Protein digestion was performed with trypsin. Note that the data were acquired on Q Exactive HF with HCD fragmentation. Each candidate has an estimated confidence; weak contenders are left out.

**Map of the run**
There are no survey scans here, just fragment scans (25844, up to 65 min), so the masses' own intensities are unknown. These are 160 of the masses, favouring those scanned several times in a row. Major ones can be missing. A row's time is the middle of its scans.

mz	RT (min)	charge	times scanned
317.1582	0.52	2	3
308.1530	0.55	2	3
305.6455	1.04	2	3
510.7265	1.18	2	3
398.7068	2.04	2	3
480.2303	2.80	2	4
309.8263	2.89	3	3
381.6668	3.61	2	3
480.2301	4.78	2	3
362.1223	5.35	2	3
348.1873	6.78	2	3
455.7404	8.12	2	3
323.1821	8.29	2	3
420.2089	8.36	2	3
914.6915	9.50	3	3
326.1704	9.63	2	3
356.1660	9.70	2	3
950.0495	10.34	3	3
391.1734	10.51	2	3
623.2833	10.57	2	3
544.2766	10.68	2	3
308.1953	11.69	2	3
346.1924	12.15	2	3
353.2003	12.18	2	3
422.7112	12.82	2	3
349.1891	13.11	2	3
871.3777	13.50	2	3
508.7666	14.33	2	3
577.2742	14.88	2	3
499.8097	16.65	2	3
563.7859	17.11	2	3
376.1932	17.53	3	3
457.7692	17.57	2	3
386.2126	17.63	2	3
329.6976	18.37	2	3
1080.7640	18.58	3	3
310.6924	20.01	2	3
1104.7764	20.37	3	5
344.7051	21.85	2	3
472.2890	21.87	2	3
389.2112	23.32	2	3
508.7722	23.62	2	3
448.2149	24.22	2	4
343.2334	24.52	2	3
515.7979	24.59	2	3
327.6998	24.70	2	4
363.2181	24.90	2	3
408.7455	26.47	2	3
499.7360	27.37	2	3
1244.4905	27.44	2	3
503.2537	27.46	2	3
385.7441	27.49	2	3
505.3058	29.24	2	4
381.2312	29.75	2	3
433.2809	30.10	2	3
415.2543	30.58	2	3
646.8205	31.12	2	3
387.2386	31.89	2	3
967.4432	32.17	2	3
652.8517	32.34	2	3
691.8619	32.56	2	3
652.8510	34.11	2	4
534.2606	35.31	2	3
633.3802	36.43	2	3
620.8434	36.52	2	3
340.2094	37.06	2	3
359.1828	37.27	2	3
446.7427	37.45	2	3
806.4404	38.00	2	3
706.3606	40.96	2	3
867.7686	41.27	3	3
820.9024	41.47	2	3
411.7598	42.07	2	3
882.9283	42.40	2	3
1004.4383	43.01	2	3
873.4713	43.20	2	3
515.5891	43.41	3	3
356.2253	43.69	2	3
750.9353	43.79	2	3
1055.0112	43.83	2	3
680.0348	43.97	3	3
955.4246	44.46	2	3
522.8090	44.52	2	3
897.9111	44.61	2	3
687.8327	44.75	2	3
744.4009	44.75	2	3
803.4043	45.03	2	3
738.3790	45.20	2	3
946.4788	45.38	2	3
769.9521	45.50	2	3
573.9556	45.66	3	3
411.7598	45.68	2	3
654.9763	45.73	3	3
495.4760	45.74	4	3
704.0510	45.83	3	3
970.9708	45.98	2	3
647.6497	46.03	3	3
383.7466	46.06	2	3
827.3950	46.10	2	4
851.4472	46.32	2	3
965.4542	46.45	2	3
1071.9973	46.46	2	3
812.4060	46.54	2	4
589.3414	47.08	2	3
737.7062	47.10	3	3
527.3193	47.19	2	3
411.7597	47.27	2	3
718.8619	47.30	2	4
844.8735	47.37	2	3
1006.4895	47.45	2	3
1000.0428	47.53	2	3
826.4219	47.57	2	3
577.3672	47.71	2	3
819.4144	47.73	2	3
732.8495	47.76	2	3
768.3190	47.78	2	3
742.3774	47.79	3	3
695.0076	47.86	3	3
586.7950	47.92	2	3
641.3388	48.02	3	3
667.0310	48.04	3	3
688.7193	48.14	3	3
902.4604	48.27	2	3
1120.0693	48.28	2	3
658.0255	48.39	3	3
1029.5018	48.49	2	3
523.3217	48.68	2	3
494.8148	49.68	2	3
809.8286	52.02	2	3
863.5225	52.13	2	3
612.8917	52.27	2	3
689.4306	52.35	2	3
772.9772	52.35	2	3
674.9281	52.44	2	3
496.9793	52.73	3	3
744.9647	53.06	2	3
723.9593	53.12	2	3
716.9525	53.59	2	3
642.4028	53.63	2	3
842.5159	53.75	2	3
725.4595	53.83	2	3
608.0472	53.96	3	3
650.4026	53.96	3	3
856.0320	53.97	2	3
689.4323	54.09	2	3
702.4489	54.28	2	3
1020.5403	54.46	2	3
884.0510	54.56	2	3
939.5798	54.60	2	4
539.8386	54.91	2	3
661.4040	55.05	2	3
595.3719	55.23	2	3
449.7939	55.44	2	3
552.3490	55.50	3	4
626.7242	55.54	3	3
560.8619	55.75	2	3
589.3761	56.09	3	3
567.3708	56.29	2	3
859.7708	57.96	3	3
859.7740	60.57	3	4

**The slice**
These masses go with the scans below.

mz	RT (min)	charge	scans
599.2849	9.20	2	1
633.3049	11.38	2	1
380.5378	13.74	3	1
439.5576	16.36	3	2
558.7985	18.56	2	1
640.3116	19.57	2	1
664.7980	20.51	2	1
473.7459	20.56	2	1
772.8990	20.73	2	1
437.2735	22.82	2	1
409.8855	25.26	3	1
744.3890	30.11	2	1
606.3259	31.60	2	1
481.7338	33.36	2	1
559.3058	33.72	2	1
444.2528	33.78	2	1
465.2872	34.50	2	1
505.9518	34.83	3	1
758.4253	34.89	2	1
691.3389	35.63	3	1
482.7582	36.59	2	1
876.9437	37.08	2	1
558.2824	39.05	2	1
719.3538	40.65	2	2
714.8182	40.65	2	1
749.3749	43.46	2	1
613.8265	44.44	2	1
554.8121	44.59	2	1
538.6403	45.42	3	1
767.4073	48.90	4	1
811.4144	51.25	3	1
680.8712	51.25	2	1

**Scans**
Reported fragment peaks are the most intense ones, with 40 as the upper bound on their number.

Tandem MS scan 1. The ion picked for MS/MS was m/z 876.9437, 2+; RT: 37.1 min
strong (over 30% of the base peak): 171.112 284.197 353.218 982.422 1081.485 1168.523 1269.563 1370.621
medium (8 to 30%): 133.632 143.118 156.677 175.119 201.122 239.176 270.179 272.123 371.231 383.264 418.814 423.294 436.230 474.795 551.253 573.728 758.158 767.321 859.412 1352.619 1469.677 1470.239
Assigned peaks:
982.42  y8
1370.62  y12
1269.56  y11
284.20  b3
1168.52  y10
1081.49  y9
171.11  b2
436.23  y3
371.23  internal GIVT
175.12  y1
767.32  y6
1469.68  y13
1352.62  y12-H2O
143.12  a2
270.18  internal GIV
551.25  y4
201.12  internal VT
383.26  b4
Rank 1: IGIVTTSVSQSEDNFR
Assignment confidence: almost certain, 99%
Competing matches: n/a

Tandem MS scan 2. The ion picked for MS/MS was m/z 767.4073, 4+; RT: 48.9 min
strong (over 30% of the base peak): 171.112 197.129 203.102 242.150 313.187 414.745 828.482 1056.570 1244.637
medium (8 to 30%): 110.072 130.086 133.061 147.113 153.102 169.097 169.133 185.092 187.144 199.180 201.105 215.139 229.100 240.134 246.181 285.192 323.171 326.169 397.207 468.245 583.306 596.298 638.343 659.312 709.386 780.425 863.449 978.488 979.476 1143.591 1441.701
Assigned peaks:
828.48  y8
242.15  b3
171.11  b2
1056.57  y10
313.19  b4
197.13  internal PV
203.10  internal TT
414.75  y8++
780.43  b9
246.18  y2
147.11  y1
187.14  internal TI-CO
285.19  a4
468.25  internal PVEAA
638.34  b7
583.31  internal PGSILD
169.13  internal PV-CO
185.09  internal SP
130.09  y1-NH3
215.14  internal TI
169.10  internal AP
709.39  b8
397.21  internal APVE
201.11  internal PM-CO
240.13  internal AAP
153.10  b2-H2O
229.10  internal PM
326.17  internal PVE
Rank 1: VAAAPVEAAPAATATTGGTTITSPMPGSILDVK
Assignment confidence: highly likely, 90%
Competing matches: n/a

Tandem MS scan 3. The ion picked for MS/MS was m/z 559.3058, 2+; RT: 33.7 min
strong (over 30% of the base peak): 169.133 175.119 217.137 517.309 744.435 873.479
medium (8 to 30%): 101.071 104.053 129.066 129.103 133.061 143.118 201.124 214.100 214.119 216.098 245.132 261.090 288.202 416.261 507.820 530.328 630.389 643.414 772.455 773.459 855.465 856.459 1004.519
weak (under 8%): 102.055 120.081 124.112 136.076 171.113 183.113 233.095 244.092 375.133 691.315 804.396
Assigned peaks:
217.14  a2
873.48  y7
744.44  y6
175.12  y1
517.31  y4
1004.52  y8
245.13  b2
104.05  imm(M)
630.39  y5
101.07  imm(Q)
856.46  y7-NH3
288.20  y2
216.10  internal EN-CO
261.09  internal ME
855.47  y7-H2O
416.26  y3
233.10  internal ME-CO
102.06  imm(E)
244.09  internal EN
375.13  internal MEN
Rank 1: IMENLTQIR
Assignment confidence: almost certain, 99%
Competing matches: n/a

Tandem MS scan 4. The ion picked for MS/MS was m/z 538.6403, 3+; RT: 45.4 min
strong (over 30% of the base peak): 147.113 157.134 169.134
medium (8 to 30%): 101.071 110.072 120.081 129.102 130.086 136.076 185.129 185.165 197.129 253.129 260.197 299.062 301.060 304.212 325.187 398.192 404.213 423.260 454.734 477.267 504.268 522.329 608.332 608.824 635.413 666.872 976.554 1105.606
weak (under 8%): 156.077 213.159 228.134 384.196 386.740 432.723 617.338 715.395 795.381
Assigned peaks:
157.13  a2
169.13  internal PV-CO
147.11  y1
608.82  y10-NH3++
110.07  imm(H)
197.13  internal PV
130.09  y1-NH3
477.27  y12+++
129.10  y1-H2O
185.17  internal IV-CO
185.13  b2
608.33  y10-H2O++
260.20  y2
136.08  imm(Y)
423.26  y3
522.33  y4
325.19  internal PVQ
666.87  y11++
1105.61  y9
101.07  imm(Q)
635.41  y5
120.08  imm(F)
976.55  y8
213.16  internal IV
228.13  internal VQ
715.40  y12++
617.34  y10++
386.74  y6++
Rank 1: AIPVQEGFHIVYLK
Assignment confidence: almost certain, 99%
Competing matches: n/a

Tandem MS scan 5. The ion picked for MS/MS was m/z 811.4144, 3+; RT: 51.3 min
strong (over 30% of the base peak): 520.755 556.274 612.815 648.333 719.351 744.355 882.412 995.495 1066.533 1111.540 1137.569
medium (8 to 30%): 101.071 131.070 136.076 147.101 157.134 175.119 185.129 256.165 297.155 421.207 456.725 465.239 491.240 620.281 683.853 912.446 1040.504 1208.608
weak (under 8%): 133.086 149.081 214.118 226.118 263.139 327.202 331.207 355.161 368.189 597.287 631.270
Assigned peaks:
882.41  y7
1111.54  b10
995.50  y8
1066.53  y9
719.35  y6
744.36  b6
1137.57  y10
1208.61  y11
101.07  imm(Q)
620.28  y5
297.16  internal PAQ
175.12  y1
912.45  b8
491.24  y4
1040.50  b9
185.13  internal AL
256.17  internal ALA
136.08  imm(Y)
157.13  internal AL-CO
331.21  y3
631.27  internal PQEEF
368.19  internal PAQA
597.29  b5
355.16  internal PQE
327.20  internal ALAA
226.12  internal PQ
263.14  internal YV
214.12  internal AAA
Rank 1: IPQEEFPAQALAAAIYVEC[Carbamidomethyl]GVR
Assignment confidence: highly likely, 85%
Competing matches: PIQEEFPAQALAAAIYVEC[Carbamidomethyl]GVR (less likely, 10%)
Two adjacent residues could be the other way round.

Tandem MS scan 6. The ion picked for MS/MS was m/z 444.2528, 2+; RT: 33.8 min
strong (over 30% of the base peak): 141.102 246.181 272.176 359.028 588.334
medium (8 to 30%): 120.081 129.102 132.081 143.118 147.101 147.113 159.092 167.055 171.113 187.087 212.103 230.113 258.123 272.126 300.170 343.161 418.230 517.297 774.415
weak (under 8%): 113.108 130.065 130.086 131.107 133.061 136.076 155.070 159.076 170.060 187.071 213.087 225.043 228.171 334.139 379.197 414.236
Assigned peaks:
588.33  y6
246.18  y2
272.18  a2
159.09  imm(W)
343.16  internal AVGD
774.42  y7
147.11  y1
300.17  b2
517.30  y5
418.23  y4
129.10  y1-H2O
272.13  internal VGD
130.09  y1-NH3
379.20  y7-NH3++
228.17  y2-H2O
Rank 1: IWAVGDVK
Assignment confidence: almost certain, 99%
Competing matches: n/a

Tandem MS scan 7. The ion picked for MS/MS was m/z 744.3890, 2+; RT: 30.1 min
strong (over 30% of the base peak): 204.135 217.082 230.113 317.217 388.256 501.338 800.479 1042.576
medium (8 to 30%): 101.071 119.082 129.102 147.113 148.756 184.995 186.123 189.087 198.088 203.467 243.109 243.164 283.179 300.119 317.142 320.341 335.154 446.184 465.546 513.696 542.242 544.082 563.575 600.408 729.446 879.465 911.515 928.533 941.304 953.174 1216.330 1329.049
Assigned peaks:
204.14  y2
217.08  b2
388.26  y4
1042.58  y10
317.22  y3
230.11  internal TQ
800.48  y8
501.34  y5
129.10  y1-H2O
147.11  y1
189.09  a2
729.45  y7
600.41  y6
101.07  imm(Q)
911.52  y9-NH3
186.12  y2-H2O
243.11  internal QN
928.53  y9
300.12  b3-H2O
446.18  b4
Rank 1: TDTQNQAEVIALGK
Assignment confidence: almost certain, 99%
Competing matches: n/a

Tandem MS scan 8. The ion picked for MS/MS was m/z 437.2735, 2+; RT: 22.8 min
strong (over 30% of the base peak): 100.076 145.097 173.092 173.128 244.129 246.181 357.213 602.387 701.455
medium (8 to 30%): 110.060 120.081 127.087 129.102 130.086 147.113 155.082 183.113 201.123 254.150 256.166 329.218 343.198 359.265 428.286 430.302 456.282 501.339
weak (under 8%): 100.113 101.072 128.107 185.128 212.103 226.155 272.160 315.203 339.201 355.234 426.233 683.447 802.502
Assigned peaks:
602.39  y6
145.10  a2
173.09  b2
173.13  internal TV-CO
701.46  y7
244.13  internal TAA
357.21  internal TAAL
246.18  y2
147.11  y1
254.15  b3-H2O
501.34  y5
155.08  b2-H2O
201.12  internal TV
343.20  internal VTAA
183.11  internal TV-H2O
430.30  y4
256.17  internal AAL
129.10  y1-H2O
359.27  y3
130.09  y1-NH3
272.16  b3
802.50  y8
185.13  internal AL
355.23  internal AALV
683.45  y7-H2O
426.23  b5-H2O
Rank 1: ATVTAALVK
Assignment confidence: almost certain, 99%
Competing matches: n/a

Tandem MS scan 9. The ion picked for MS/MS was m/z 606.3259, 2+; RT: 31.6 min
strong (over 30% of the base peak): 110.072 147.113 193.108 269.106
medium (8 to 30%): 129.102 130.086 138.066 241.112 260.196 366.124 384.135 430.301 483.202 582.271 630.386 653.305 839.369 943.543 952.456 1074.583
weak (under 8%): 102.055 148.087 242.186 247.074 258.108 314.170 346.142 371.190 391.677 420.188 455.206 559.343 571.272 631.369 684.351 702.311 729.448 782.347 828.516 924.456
Assigned peaks:
110.07  imm(H)
269.11  b2
147.11  y1
839.37  b8
943.54  y9
260.20  y2
1074.58  y10
129.10  y1-H2O
130.09  y1-NH3
952.46  b9
483.20  b4
582.27  b5
241.11  a2
384.14  b3
430.30  y4
366.12  b3-H2O
653.31  b6
630.39  y6
729.45  y7
828.52  y8
924.46  a9
102.06  imm(E)
559.34  y5
391.68  b7++
346.14  internal MDV
782.35  b7
420.19  b8++
455.21  a4
314.17  internal DVV
258.11  internal AEG
242.19  y2-H2O
247.07  internal MD
371.19  internal AEGI
Rank 1: HMDVVAEGIIK
Assignment confidence: almost certain, 99%
Competing matches: n/a

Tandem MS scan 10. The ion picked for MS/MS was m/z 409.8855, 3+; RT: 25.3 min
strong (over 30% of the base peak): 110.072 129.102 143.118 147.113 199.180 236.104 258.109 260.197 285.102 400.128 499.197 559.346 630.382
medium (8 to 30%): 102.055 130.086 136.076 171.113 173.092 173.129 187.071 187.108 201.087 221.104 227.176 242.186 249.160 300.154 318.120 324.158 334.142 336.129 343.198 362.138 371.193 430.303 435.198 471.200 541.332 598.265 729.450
Relative to scan 9, the neutral mass is about 16.00 Da heavier. The peaks in common include scan 9's y1, y2, y4, y5, y6 and y7. Moved by the same mass: scan 9's b2 to 285.10, b3 to 400.13, b4 to 499.20, b5 to 598.27.
Assigned peaks:
499.20  b4
400.13  b3
260.20  y2
630.38  y6
110.07  imm(H)
147.11  y1
258.11  internal AEG
199.18  internal II-CO
129.10  y1-H2O
285.10  b2
559.35  y5
143.12  internal VA-CO
336.13  b3-CH4SO
471.20  a4
430.30  y4
371.19  internal AEGI
201.09  internal AE
130.09  y1-NH3
598.27  b5
102.06  imm(E)
221.10  b2-CH4SO
300.15  internal VAE
435.20  b4-CH4SO
173.09  internal AE-CO
171.11  internal VA
362.14  internal M[Oxidation]DV
227.18  internal II
541.33  y5-H2O
187.07  internal EG
729.45  y7
242.19  y2-H2O
Rank 1: HM[Oxidation]DVVAEGIIK
Assignment confidence: almost certain, 99%
Competing matches: n/a

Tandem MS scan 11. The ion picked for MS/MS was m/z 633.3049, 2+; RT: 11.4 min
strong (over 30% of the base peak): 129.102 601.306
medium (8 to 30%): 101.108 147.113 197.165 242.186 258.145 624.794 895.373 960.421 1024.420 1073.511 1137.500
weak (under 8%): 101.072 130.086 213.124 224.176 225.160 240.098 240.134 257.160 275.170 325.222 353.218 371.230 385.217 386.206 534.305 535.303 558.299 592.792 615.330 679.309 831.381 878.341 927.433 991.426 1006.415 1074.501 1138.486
Assigned peaks:
129.10  y1-H2O
601.31  precursor-CH4SO++
1024.42  y8
1137.50  y9
960.42  y8-CH4SO
147.11  y1
1073.51  y9-CH4SO
101.11  a1
258.15  y2-NH3
242.19  b2
624.79  precursor-NH3++
895.37  y7
130.09  y1-NH3
224.18  b2-H2O
831.38  y7-CH4SO
371.23  b3
386.21  y3-NH3
275.17  y2
927.43  b8-CH4SO
101.07  imm(Q)
353.22  b3-H2O
257.16  y2-H2O
679.31  y5
1006.42  y8-H2O
385.22  y3-H2O
225.16  b2-NH3
991.43  b8
878.34  y7-NH3
Rank 1: KLESEM[Oxidation]EQQK
Assignment confidence: almost certain, 99%
Competing matches: n/a

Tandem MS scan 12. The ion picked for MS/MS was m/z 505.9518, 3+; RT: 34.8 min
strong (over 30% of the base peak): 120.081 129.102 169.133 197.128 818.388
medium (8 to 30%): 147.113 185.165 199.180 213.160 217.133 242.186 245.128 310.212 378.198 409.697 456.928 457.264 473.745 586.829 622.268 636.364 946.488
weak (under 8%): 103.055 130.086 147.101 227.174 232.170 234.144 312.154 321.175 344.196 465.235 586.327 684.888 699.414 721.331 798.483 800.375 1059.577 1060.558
Assigned peaks:
129.10  y1-H2O
120.08  imm(F)
818.39  y8
169.13  internal PV-CO
197.13  internal PV
185.17  internal VI-CO
457.26  y13+++ isotope
213.16  internal VI
456.93  y13+++
310.21  internal PVI
217.13  a2
245.13  b2
586.83  y11++
473.75  y9++
636.36  y12++
946.49  y9
199.18  internal II-CO
242.19  internal IK
622.27  y6
409.70  y8++
147.11  y1
378.20  y4
1059.58  y10
130.09  y1-NH3
721.33  y7
234.14  y2
684.89  y13++
312.15  internal PVD
344.20  b3
227.17  internal II
465.24  y9-NH3++
800.38  y8-H2O
321.18  y3
Rank 1: FPVIIKPVDEGSSK
Assignment confidence: almost certain, 99%
Competing matches: n/a

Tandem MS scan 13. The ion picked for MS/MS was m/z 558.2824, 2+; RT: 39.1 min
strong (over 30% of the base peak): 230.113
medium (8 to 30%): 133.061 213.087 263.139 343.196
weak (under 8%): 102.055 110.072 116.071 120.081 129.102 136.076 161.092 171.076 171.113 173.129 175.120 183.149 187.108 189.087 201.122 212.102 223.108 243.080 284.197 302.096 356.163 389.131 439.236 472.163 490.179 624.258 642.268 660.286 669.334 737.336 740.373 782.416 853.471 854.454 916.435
Assigned peaks:
230.11  y2
213.09  y2-NH3
133.06  y1
343.20  y3
490.18  b5
189.09  b2
660.29  b7
161.09  a2
284.20  internal IGI
642.27  b7-H2O
102.06  imm(E)
171.08  b2-H2O
302.10  internal EGD
212.10  y2-H2O
389.13  internal SEGD
171.11  internal IG
472.16  b5-H2O
Rank 1: TSEGDIGILPN
Assignment confidence: almost certain, 99%
Competing matches: n/a

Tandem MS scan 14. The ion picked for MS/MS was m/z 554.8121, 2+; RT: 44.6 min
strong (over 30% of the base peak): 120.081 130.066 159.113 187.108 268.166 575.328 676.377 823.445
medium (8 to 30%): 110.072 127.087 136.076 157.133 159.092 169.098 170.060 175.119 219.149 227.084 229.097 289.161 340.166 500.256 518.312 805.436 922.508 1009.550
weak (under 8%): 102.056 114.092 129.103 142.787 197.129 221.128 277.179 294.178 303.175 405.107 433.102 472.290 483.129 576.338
Assigned peaks:
823.45  y7
676.38  y6
120.08  imm(F)
187.11  b2
575.33  y5
159.11  a2
268.17  b3-H2O
1009.55  y9
922.51  y8
175.12  y1
518.31  y4
169.10  b2-H2O
805.44  y7-H2O
197.13  internal PV
Rank 1: VSVFTGPVFR
Assignment confidence: almost certain, 99%
Competing matches: n/a

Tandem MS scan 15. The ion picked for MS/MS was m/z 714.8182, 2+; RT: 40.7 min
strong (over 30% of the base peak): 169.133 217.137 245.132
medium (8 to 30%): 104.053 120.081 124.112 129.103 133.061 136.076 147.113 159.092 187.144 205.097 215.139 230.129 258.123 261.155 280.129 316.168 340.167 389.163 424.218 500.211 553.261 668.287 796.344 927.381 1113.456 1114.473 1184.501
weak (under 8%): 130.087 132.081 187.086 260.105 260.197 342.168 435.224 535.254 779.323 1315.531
Assigned peaks:
217.14  a2
245.13  b2
159.09  imm(W)
136.08  imm(Y)
1184.50  y9
927.38  y7
668.29  y5
129.10  y1-H2O
258.12  internal AW
1113.46  y8
316.17  b3
424.22  y3
104.05  imm(M)
261.16  y2
230.13  internal AW-CO
389.16  internal MAW
147.11  y1
553.26  y4
796.34  y6
779.32  y6-NH3
130.09  y1-NH3
260.11  internal MQ
1315.53  y10
535.25  y4-H2O
Rank 1: IMAWMQDEYNK
Assignment confidence: almost certain, 99%
Competing matches: n/a

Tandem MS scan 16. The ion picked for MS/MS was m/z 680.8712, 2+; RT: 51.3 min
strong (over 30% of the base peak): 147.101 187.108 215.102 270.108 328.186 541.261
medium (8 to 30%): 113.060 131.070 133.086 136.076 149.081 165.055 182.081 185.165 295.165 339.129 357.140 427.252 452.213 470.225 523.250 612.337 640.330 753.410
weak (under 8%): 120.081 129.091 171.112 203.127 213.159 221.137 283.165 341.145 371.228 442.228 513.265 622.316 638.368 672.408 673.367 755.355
Assigned peaks:
215.10  b2
328.19  b3
187.11  a2
270.11  internal PGD
541.26  internal PGDSIA
182.08  y1
295.17  y2
136.08  imm(Y)
357.14  internal PGDS
470.23  internal PGDSI
185.17  internal VL-CO
427.25  b4
213.16  internal VL
171.11  internal AV
371.23  internal SIAV
Rank 1: DVLVPGDSIAVLY
Assignment confidence: more likely than not, 75%
Competing matches: n/a

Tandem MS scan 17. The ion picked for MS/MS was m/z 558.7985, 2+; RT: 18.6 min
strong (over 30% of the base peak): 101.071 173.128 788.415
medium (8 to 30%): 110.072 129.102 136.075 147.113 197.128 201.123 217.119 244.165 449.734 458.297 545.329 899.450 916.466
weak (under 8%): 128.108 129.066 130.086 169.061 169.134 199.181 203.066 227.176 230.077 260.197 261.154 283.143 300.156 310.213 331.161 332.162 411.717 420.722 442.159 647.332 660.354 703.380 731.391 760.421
Assigned peaks:
173.13  a2
788.42  y8
101.07  imm(Q)
449.73  y9-H2O++
201.12  b2
899.45  y9-NH3
545.33  y5
147.11  y1
458.30  y4
916.47  y9
129.10  y1-H2O
260.20  y2
660.35  y6
130.09  y1-NH3
731.39  y7
129.07  internal GA
203.07  internal DS
Rank 1: SIQGADSPTLK
Assignment confidence: almost certain, 99%
Competing matches: n/a

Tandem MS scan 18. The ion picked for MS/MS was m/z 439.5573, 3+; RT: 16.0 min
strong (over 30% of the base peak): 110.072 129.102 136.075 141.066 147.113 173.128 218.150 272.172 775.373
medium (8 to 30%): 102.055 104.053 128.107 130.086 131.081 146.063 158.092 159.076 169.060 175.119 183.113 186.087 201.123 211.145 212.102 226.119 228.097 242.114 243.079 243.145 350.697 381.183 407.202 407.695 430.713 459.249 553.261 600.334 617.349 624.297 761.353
Assigned peaks:
129.10  y1-H2O
218.15  y2
147.11  y1
110.07  imm(H)
136.08  imm(Y)
130.09  y1-NH3
169.06  b2-NH3
186.09  b2
201.12  y2-NH3
761.35  y7
624.30  y6
381.18  y7++
158.09  a2
430.71  y8++
553.26  y5
Rank 1: ANSAIVHAGYDAK
Assignment confidence: almost certain, 98%
Competing matches: n/a

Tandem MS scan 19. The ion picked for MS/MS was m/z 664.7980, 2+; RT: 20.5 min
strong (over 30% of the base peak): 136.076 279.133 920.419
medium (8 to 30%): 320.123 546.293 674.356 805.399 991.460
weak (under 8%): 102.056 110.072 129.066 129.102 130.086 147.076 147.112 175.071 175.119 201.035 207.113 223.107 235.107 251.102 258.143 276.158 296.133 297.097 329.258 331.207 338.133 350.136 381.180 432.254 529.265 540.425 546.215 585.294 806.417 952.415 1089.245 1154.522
Assigned peaks:
136.08  imm(Y)
920.42  y8
991.46  y9
805.40  y7
320.12  b3-H2O
674.36  y6
546.29  y5
175.12  y1
338.13  b3
350.14  internal YAD
432.25  y4
147.08  a2
223.11  internal SY-CO
331.21  y3
175.07  b2
207.11  internal YA-CO
258.14  internal TGV
235.11  internal YA
1154.52  y10
251.10  internal SY
529.27  y5-NH3
Rank 1: SSYADMQNTGVR
Assignment confidence: almost certain, 99%
Competing matches: n/a

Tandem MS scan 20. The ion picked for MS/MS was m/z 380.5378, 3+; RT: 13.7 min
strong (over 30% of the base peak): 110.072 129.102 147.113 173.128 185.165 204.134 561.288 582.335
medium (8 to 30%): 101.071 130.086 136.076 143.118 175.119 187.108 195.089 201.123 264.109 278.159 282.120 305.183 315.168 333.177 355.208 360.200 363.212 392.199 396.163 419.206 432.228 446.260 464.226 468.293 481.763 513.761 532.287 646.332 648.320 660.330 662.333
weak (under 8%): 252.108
Assigned peaks:
110.07  imm(H)
185.17  a2
582.34  y5-CH4SO
432.23  y8-CH4SO++
355.21  y3-CH4SO
360.20  y6-CH4SO++
464.23  y8++
175.12  y1
646.33  y5
392.20  y6++
468.29  y4-CH4SO
419.21  y3
282.12  internal SGH
481.76  y9-CH4SO++
396.16  internal SGHN
264.11  internal SGH-H2O
532.29  y4
513.76  y9++
Rank 1: IVSGHNLPM[Oxidation]R
Assignment confidence: almost certain, 99%
Competing matches: n/a

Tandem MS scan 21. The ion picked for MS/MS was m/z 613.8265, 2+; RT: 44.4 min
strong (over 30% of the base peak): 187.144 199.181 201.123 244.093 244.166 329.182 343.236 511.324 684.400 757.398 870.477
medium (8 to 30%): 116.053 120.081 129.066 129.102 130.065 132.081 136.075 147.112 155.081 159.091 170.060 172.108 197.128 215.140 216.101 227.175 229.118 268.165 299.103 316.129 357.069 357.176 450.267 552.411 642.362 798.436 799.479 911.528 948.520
Assigned peaks:
244.09  b3
244.17  y2
329.18  a4
870.48  y8
757.40  y7
511.32  y5
129.07  b2
357.18  b4
642.36  y6
129.10  y1-H2O
216.10  a3
268.17  internal PGL
147.11  y1
Rank 1: AGDIIDMPGLPK
Assignment confidence: almost certain, 99%
Competing matches: n/a

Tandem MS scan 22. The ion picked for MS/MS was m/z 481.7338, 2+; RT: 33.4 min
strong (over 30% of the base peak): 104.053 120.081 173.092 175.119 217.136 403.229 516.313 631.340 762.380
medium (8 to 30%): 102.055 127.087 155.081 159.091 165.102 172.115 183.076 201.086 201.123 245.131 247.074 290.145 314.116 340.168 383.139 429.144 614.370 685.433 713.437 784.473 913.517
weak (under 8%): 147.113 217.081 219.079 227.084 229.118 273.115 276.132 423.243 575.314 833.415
Assigned peaks:
104.05  imm(M)
631.34  y5
175.12  y1
403.23  y3
516.31  y4
173.09  a2
762.38  y6
201.09  b2
290.15  y2
247.07  internal MD
102.06  a1
314.12  b3-H2O
183.08  b2-H2O
429.14  b4-H2O
201.12  internal DI-CO
229.12  internal DI
833.42  y7
219.08  internal MD-CO
Rank 1: EAMDILDR
Assignment confidence: almost certain, 99%
Competing matches: n/a

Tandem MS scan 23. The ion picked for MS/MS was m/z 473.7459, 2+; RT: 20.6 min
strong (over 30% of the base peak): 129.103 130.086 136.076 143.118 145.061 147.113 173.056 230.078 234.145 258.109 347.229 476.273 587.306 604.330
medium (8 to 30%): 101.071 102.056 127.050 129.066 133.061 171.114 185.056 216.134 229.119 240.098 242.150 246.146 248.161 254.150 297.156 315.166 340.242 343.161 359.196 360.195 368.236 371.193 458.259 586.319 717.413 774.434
Assigned peaks:
604.33  y5
234.15  y2
173.06  b2
230.08  b3
147.11  y1
587.31  y5-NH3
145.06  a2
129.10  y1-H2O
143.12  internal GI-CO
347.23  y3
258.11  internal QE
476.27  y4
130.09  y1-NH3
586.32  y5-H2O
774.43  y7
315.17  a4
717.41  y6
101.07  imm(Q)
371.19  internal IQE
216.13  y2-H2O
171.11  internal GI
102.06  imm(E)
240.10  internal QE-H2O
458.26  y4-H2O
242.15  internal IQ
343.16  b4
Rank 1: DGGIQELSK
Assignment confidence: almost certain, 99%
Competing matches: n/a

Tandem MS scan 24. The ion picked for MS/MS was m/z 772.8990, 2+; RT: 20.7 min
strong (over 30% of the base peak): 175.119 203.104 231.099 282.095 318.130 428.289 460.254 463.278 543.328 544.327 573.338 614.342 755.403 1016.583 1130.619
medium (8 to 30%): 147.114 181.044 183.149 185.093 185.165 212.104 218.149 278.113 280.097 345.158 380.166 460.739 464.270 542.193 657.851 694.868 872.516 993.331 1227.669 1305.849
Assigned peaks:
231.10  b2
460.25  y5
614.34  y13++
203.10  a2
573.34  y6
1130.62  y12
1016.58  y11
318.13  b3
657.85  y14++
1227.67  y13
218.15  y2
872.52  y9
147.11  y1
Rank 1: TESPNGSTVVIGQGAK
Assignment confidence: almost certain, 99%
Competing matches: n/a

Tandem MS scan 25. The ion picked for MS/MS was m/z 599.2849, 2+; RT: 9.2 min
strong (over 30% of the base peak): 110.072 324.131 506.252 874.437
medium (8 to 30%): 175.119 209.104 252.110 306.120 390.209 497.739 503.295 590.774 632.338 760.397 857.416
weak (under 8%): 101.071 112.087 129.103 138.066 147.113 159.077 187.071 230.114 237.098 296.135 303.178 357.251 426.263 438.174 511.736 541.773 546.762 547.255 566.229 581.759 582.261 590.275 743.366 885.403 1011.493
Assigned peaks:
110.07  imm(H)
874.44  y7
506.25  y8++
324.13  b3
760.40  y6
175.12  y1
306.12  b3-H2O
497.74  y8-NH3++
857.42  y7-NH3
503.30  y4
390.21  y3
632.34  y5
252.11  internal HN
590.77  precursor-NH3++
209.10  internal AH
541.77  y9++
438.17  b4
159.08  a2
743.37  y6-NH3
303.18  y2
112.09  imm(R-NH3)
566.23  b5
296.14  a3
187.07  b2
101.07  imm(Q)
590.28  precursor-H2O++
1011.49  y8
Rank 1: DAHNQELSQR
Assignment confidence: almost certain, 99%
Competing matches: n/a

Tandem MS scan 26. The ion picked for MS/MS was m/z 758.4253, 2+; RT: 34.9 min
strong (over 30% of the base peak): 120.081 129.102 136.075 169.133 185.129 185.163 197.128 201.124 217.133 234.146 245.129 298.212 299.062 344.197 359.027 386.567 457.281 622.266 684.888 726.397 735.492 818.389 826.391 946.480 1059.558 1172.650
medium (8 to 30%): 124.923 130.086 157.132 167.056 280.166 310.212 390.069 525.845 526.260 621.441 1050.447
Same neutral mass as scan 12, in a different charge state and at about the same time. Recurring here: that scan's b2, b3, y2, y6, y8, y9, y10 and y13++.
Assigned peaks:
946.48  y9
245.13  b2
818.39  y8
344.20  b3
197.13  internal PV
120.08  imm(F)
1059.56  y10
457.28  b4
684.89  y13++
1172.65  y11
169.13  internal PV-CO
129.10  y1-H2O
234.15  y2
217.13  a2
622.27  y6
130.09  y1-NH3
310.21  internal PVI
Rank 1: FPVIIKPVDEGSSK
Assignment confidence: almost certain, 99%
Competing matches: n/a

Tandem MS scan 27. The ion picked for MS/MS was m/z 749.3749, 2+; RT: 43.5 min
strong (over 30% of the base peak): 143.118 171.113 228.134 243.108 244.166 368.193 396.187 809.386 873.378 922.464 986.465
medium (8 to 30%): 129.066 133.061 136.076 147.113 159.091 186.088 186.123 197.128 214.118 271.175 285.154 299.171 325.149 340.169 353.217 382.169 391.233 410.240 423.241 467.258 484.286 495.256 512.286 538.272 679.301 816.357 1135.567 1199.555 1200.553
Assigned peaks:
873.38  y7
986.47  y8
228.13  b3
922.46  y8-CH4SO
809.39  y7-CH4SO
244.17  y2
396.19  b5-NH3
143.12  a2
243.11  internal GAN
171.11  b2
495.26  b6-NH3
186.09  internal AN
484.29  a6
512.29  b6
186.12  internal NV-CO
538.27  y4
129.07  internal GA
136.08  imm(Y)
299.17  b4
214.12  internal NV
271.18  a4
285.15  internal ANV
147.11  y1
391.23  y3
816.36  y6
Rank 1: GLGANVIGYDM[Oxidation]FPK
Assignment confidence: almost certain, 99%
Competing matches: n/a

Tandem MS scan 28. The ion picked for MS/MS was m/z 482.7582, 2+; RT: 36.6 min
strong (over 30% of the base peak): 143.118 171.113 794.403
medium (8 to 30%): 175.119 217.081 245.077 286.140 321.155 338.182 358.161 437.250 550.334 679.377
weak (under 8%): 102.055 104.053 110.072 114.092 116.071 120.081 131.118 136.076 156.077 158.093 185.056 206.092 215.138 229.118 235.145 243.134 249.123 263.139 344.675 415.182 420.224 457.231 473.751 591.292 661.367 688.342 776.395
Assigned peaks:
143.12  a2
794.40  y6
171.11  b2
550.33  y4
679.38  y5
437.25  y3
175.12  y1
245.08  internal DE
338.18  y2
286.14  b3
321.16  y2-NH3
358.16  internal LDE
217.08  internal DE-CO
136.08  imm(Y)
661.37  y5-H2O
158.09  y1-NH3
263.14  internal VY
229.12  internal LD
776.40  y6-H2O
102.06  imm(E)
235.15  internal VY-CO
215.14  internal EL-CO
420.22  y3-NH3
243.13  internal EL
415.18  b4
473.75  precursor-H2O++
457.23  internal DELV
Rank 1: GLDELVYR
Assignment confidence: almost certain, 99%
Competing matches: n/a

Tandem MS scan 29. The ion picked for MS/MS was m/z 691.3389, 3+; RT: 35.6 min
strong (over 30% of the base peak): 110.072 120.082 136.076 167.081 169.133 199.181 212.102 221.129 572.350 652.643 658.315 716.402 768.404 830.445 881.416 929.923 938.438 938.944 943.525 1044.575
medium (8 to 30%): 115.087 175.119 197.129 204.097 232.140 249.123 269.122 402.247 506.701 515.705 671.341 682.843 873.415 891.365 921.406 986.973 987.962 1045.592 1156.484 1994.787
Assigned peaks:
830.45  y9
110.07  imm(H)
938.94  y18++ isotope
658.32  y19+++
212.10  internal PN
943.53  y10
1044.58  y11
716.40  y8
881.42  y17++
120.08  imm(F)
938.44  y18++
572.35  y6
929.92  y18-NH3++
169.13  a2
197.13  b2
986.97  y19++
269.12  internal PNG
671.34  y13++
402.25  y4
175.12  y1
232.14  y2
891.37  b8
Rank 1: VPNGSEFC[Carbamidomethyl]HTLNGSGLAVGR
Assignment confidence: almost certain, 99%
Competing matches: n/a

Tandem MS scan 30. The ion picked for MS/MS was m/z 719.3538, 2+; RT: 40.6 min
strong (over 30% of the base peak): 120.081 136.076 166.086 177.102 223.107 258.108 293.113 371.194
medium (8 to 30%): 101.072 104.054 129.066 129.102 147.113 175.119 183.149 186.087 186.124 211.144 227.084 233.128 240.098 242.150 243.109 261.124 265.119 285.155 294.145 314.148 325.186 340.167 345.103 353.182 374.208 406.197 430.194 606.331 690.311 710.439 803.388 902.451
Assigned peaks:
166.09  y1
223.11  y2
120.08  imm(F)
136.08  imm(Y)
186.09  internal NA
243.11  internal NAG
186.12  b2
430.19  b4
314.15  internal NAGA
129.07  internal AG
803.39  b7
233.13  internal PY-CO
261.12  internal PY
374.21  internal PYL
101.07  internal AG-CO
690.31  b6
294.15  y3
285.16  internal VNA
Rank 1: GKEDPYLVNAGAGF
Assignment confidence: almost certain, 99%
Competing matches: n/a

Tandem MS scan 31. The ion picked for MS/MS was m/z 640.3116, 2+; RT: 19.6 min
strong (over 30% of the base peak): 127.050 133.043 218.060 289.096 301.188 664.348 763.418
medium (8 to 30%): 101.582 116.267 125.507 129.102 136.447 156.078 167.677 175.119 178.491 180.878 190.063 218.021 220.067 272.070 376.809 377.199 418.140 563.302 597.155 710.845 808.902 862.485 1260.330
Assigned peaks:
289.10  b3
218.06  b2
763.42  y7
133.04  a1
664.35  y6
377.20  y3
862.49  y8
563.30  y5
418.14  b4
129.10  y1-H2O
190.06  a2
Rank 1: C[Carbamidomethyl]GAEVVTVSTEK
Assignment confidence: almost certain, 99%
Competing matches: n/a

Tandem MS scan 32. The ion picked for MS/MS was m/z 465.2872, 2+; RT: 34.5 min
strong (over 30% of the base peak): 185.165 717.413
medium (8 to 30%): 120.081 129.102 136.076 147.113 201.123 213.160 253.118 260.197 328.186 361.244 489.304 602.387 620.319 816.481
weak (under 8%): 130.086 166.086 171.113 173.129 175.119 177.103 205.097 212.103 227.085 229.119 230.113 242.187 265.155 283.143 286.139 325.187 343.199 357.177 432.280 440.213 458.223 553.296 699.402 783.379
Assigned peaks:
185.17  a2
717.41  y7
213.16  b2
260.20  y2
147.11  y1
489.30  y5
602.39  y6
816.48  y8
201.12  internal DI-CO
361.24  y3
129.10  y1-H2O
328.19  b3
286.14  internal DIG
230.11  internal GAT
130.09  y1-NH3
357.18  internal DIGA
699.40  y7-H2O
229.12  internal DI
432.28  y4
212.10  internal GAT-H2O
242.19  y2-H2O
343.20  internal IGAT
171.11  internal IG
Rank 1: LVDIGATLK
Assignment confidence: almost certain, 99%
Competing matches: n/a

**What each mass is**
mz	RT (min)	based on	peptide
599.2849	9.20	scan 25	DAHNQELSQR
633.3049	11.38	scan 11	KLESEM[Oxidation]EQQK
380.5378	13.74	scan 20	IVSGHNLPM[Oxidation]R
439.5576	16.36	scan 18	ANSAIVHAGYDAK
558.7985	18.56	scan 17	SIQGADSPTLK
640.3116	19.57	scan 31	C[Carbamidomethyl]GAEVVTVSTEK
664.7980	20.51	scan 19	SSYADMQNTGVR
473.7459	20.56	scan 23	DGGIQELSK
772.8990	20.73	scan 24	TESPNGSTVVIGQGAK
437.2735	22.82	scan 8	ATVTAALVK
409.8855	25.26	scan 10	HM[Oxidation]DVVAEGIIK
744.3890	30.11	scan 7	TDTQNQAEVIALGK
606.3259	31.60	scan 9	HMDVVAEGIIK
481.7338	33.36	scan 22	EAMDILDR
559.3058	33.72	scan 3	IMENLTQIR
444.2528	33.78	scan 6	IWAVGDVK
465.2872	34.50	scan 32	LVDIGATLK
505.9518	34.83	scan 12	FPVIIKPVDEGSSK
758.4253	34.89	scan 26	FPVIIKPVDEGSSK
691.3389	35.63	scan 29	VPNGSEFC[Carbamidomethyl]HTLNGSGLAVGR
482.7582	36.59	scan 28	GLDELVYR
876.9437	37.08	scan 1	IGIVTTSVSQSEDNFR
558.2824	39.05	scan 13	TSEGDIGILPN
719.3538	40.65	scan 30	GKEDPYLVNAGAGF
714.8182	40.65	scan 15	IMAWMQDEYNK
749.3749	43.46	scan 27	GLGANVIGYDM[Oxidation]FPK
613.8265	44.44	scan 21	AGDIIDMPGLPK
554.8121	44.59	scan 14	VSVFTGPVFR
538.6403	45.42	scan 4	AIPVQEGFHIVYLK
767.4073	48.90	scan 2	VAAAPVEAAPAATATTGGTTITSPMPGSILDVK
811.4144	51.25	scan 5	IPQEEFPAQALAAAIYVEC[Carbamidomethyl]GVR
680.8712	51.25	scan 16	DVLVPGDSIAVLY (uncertain)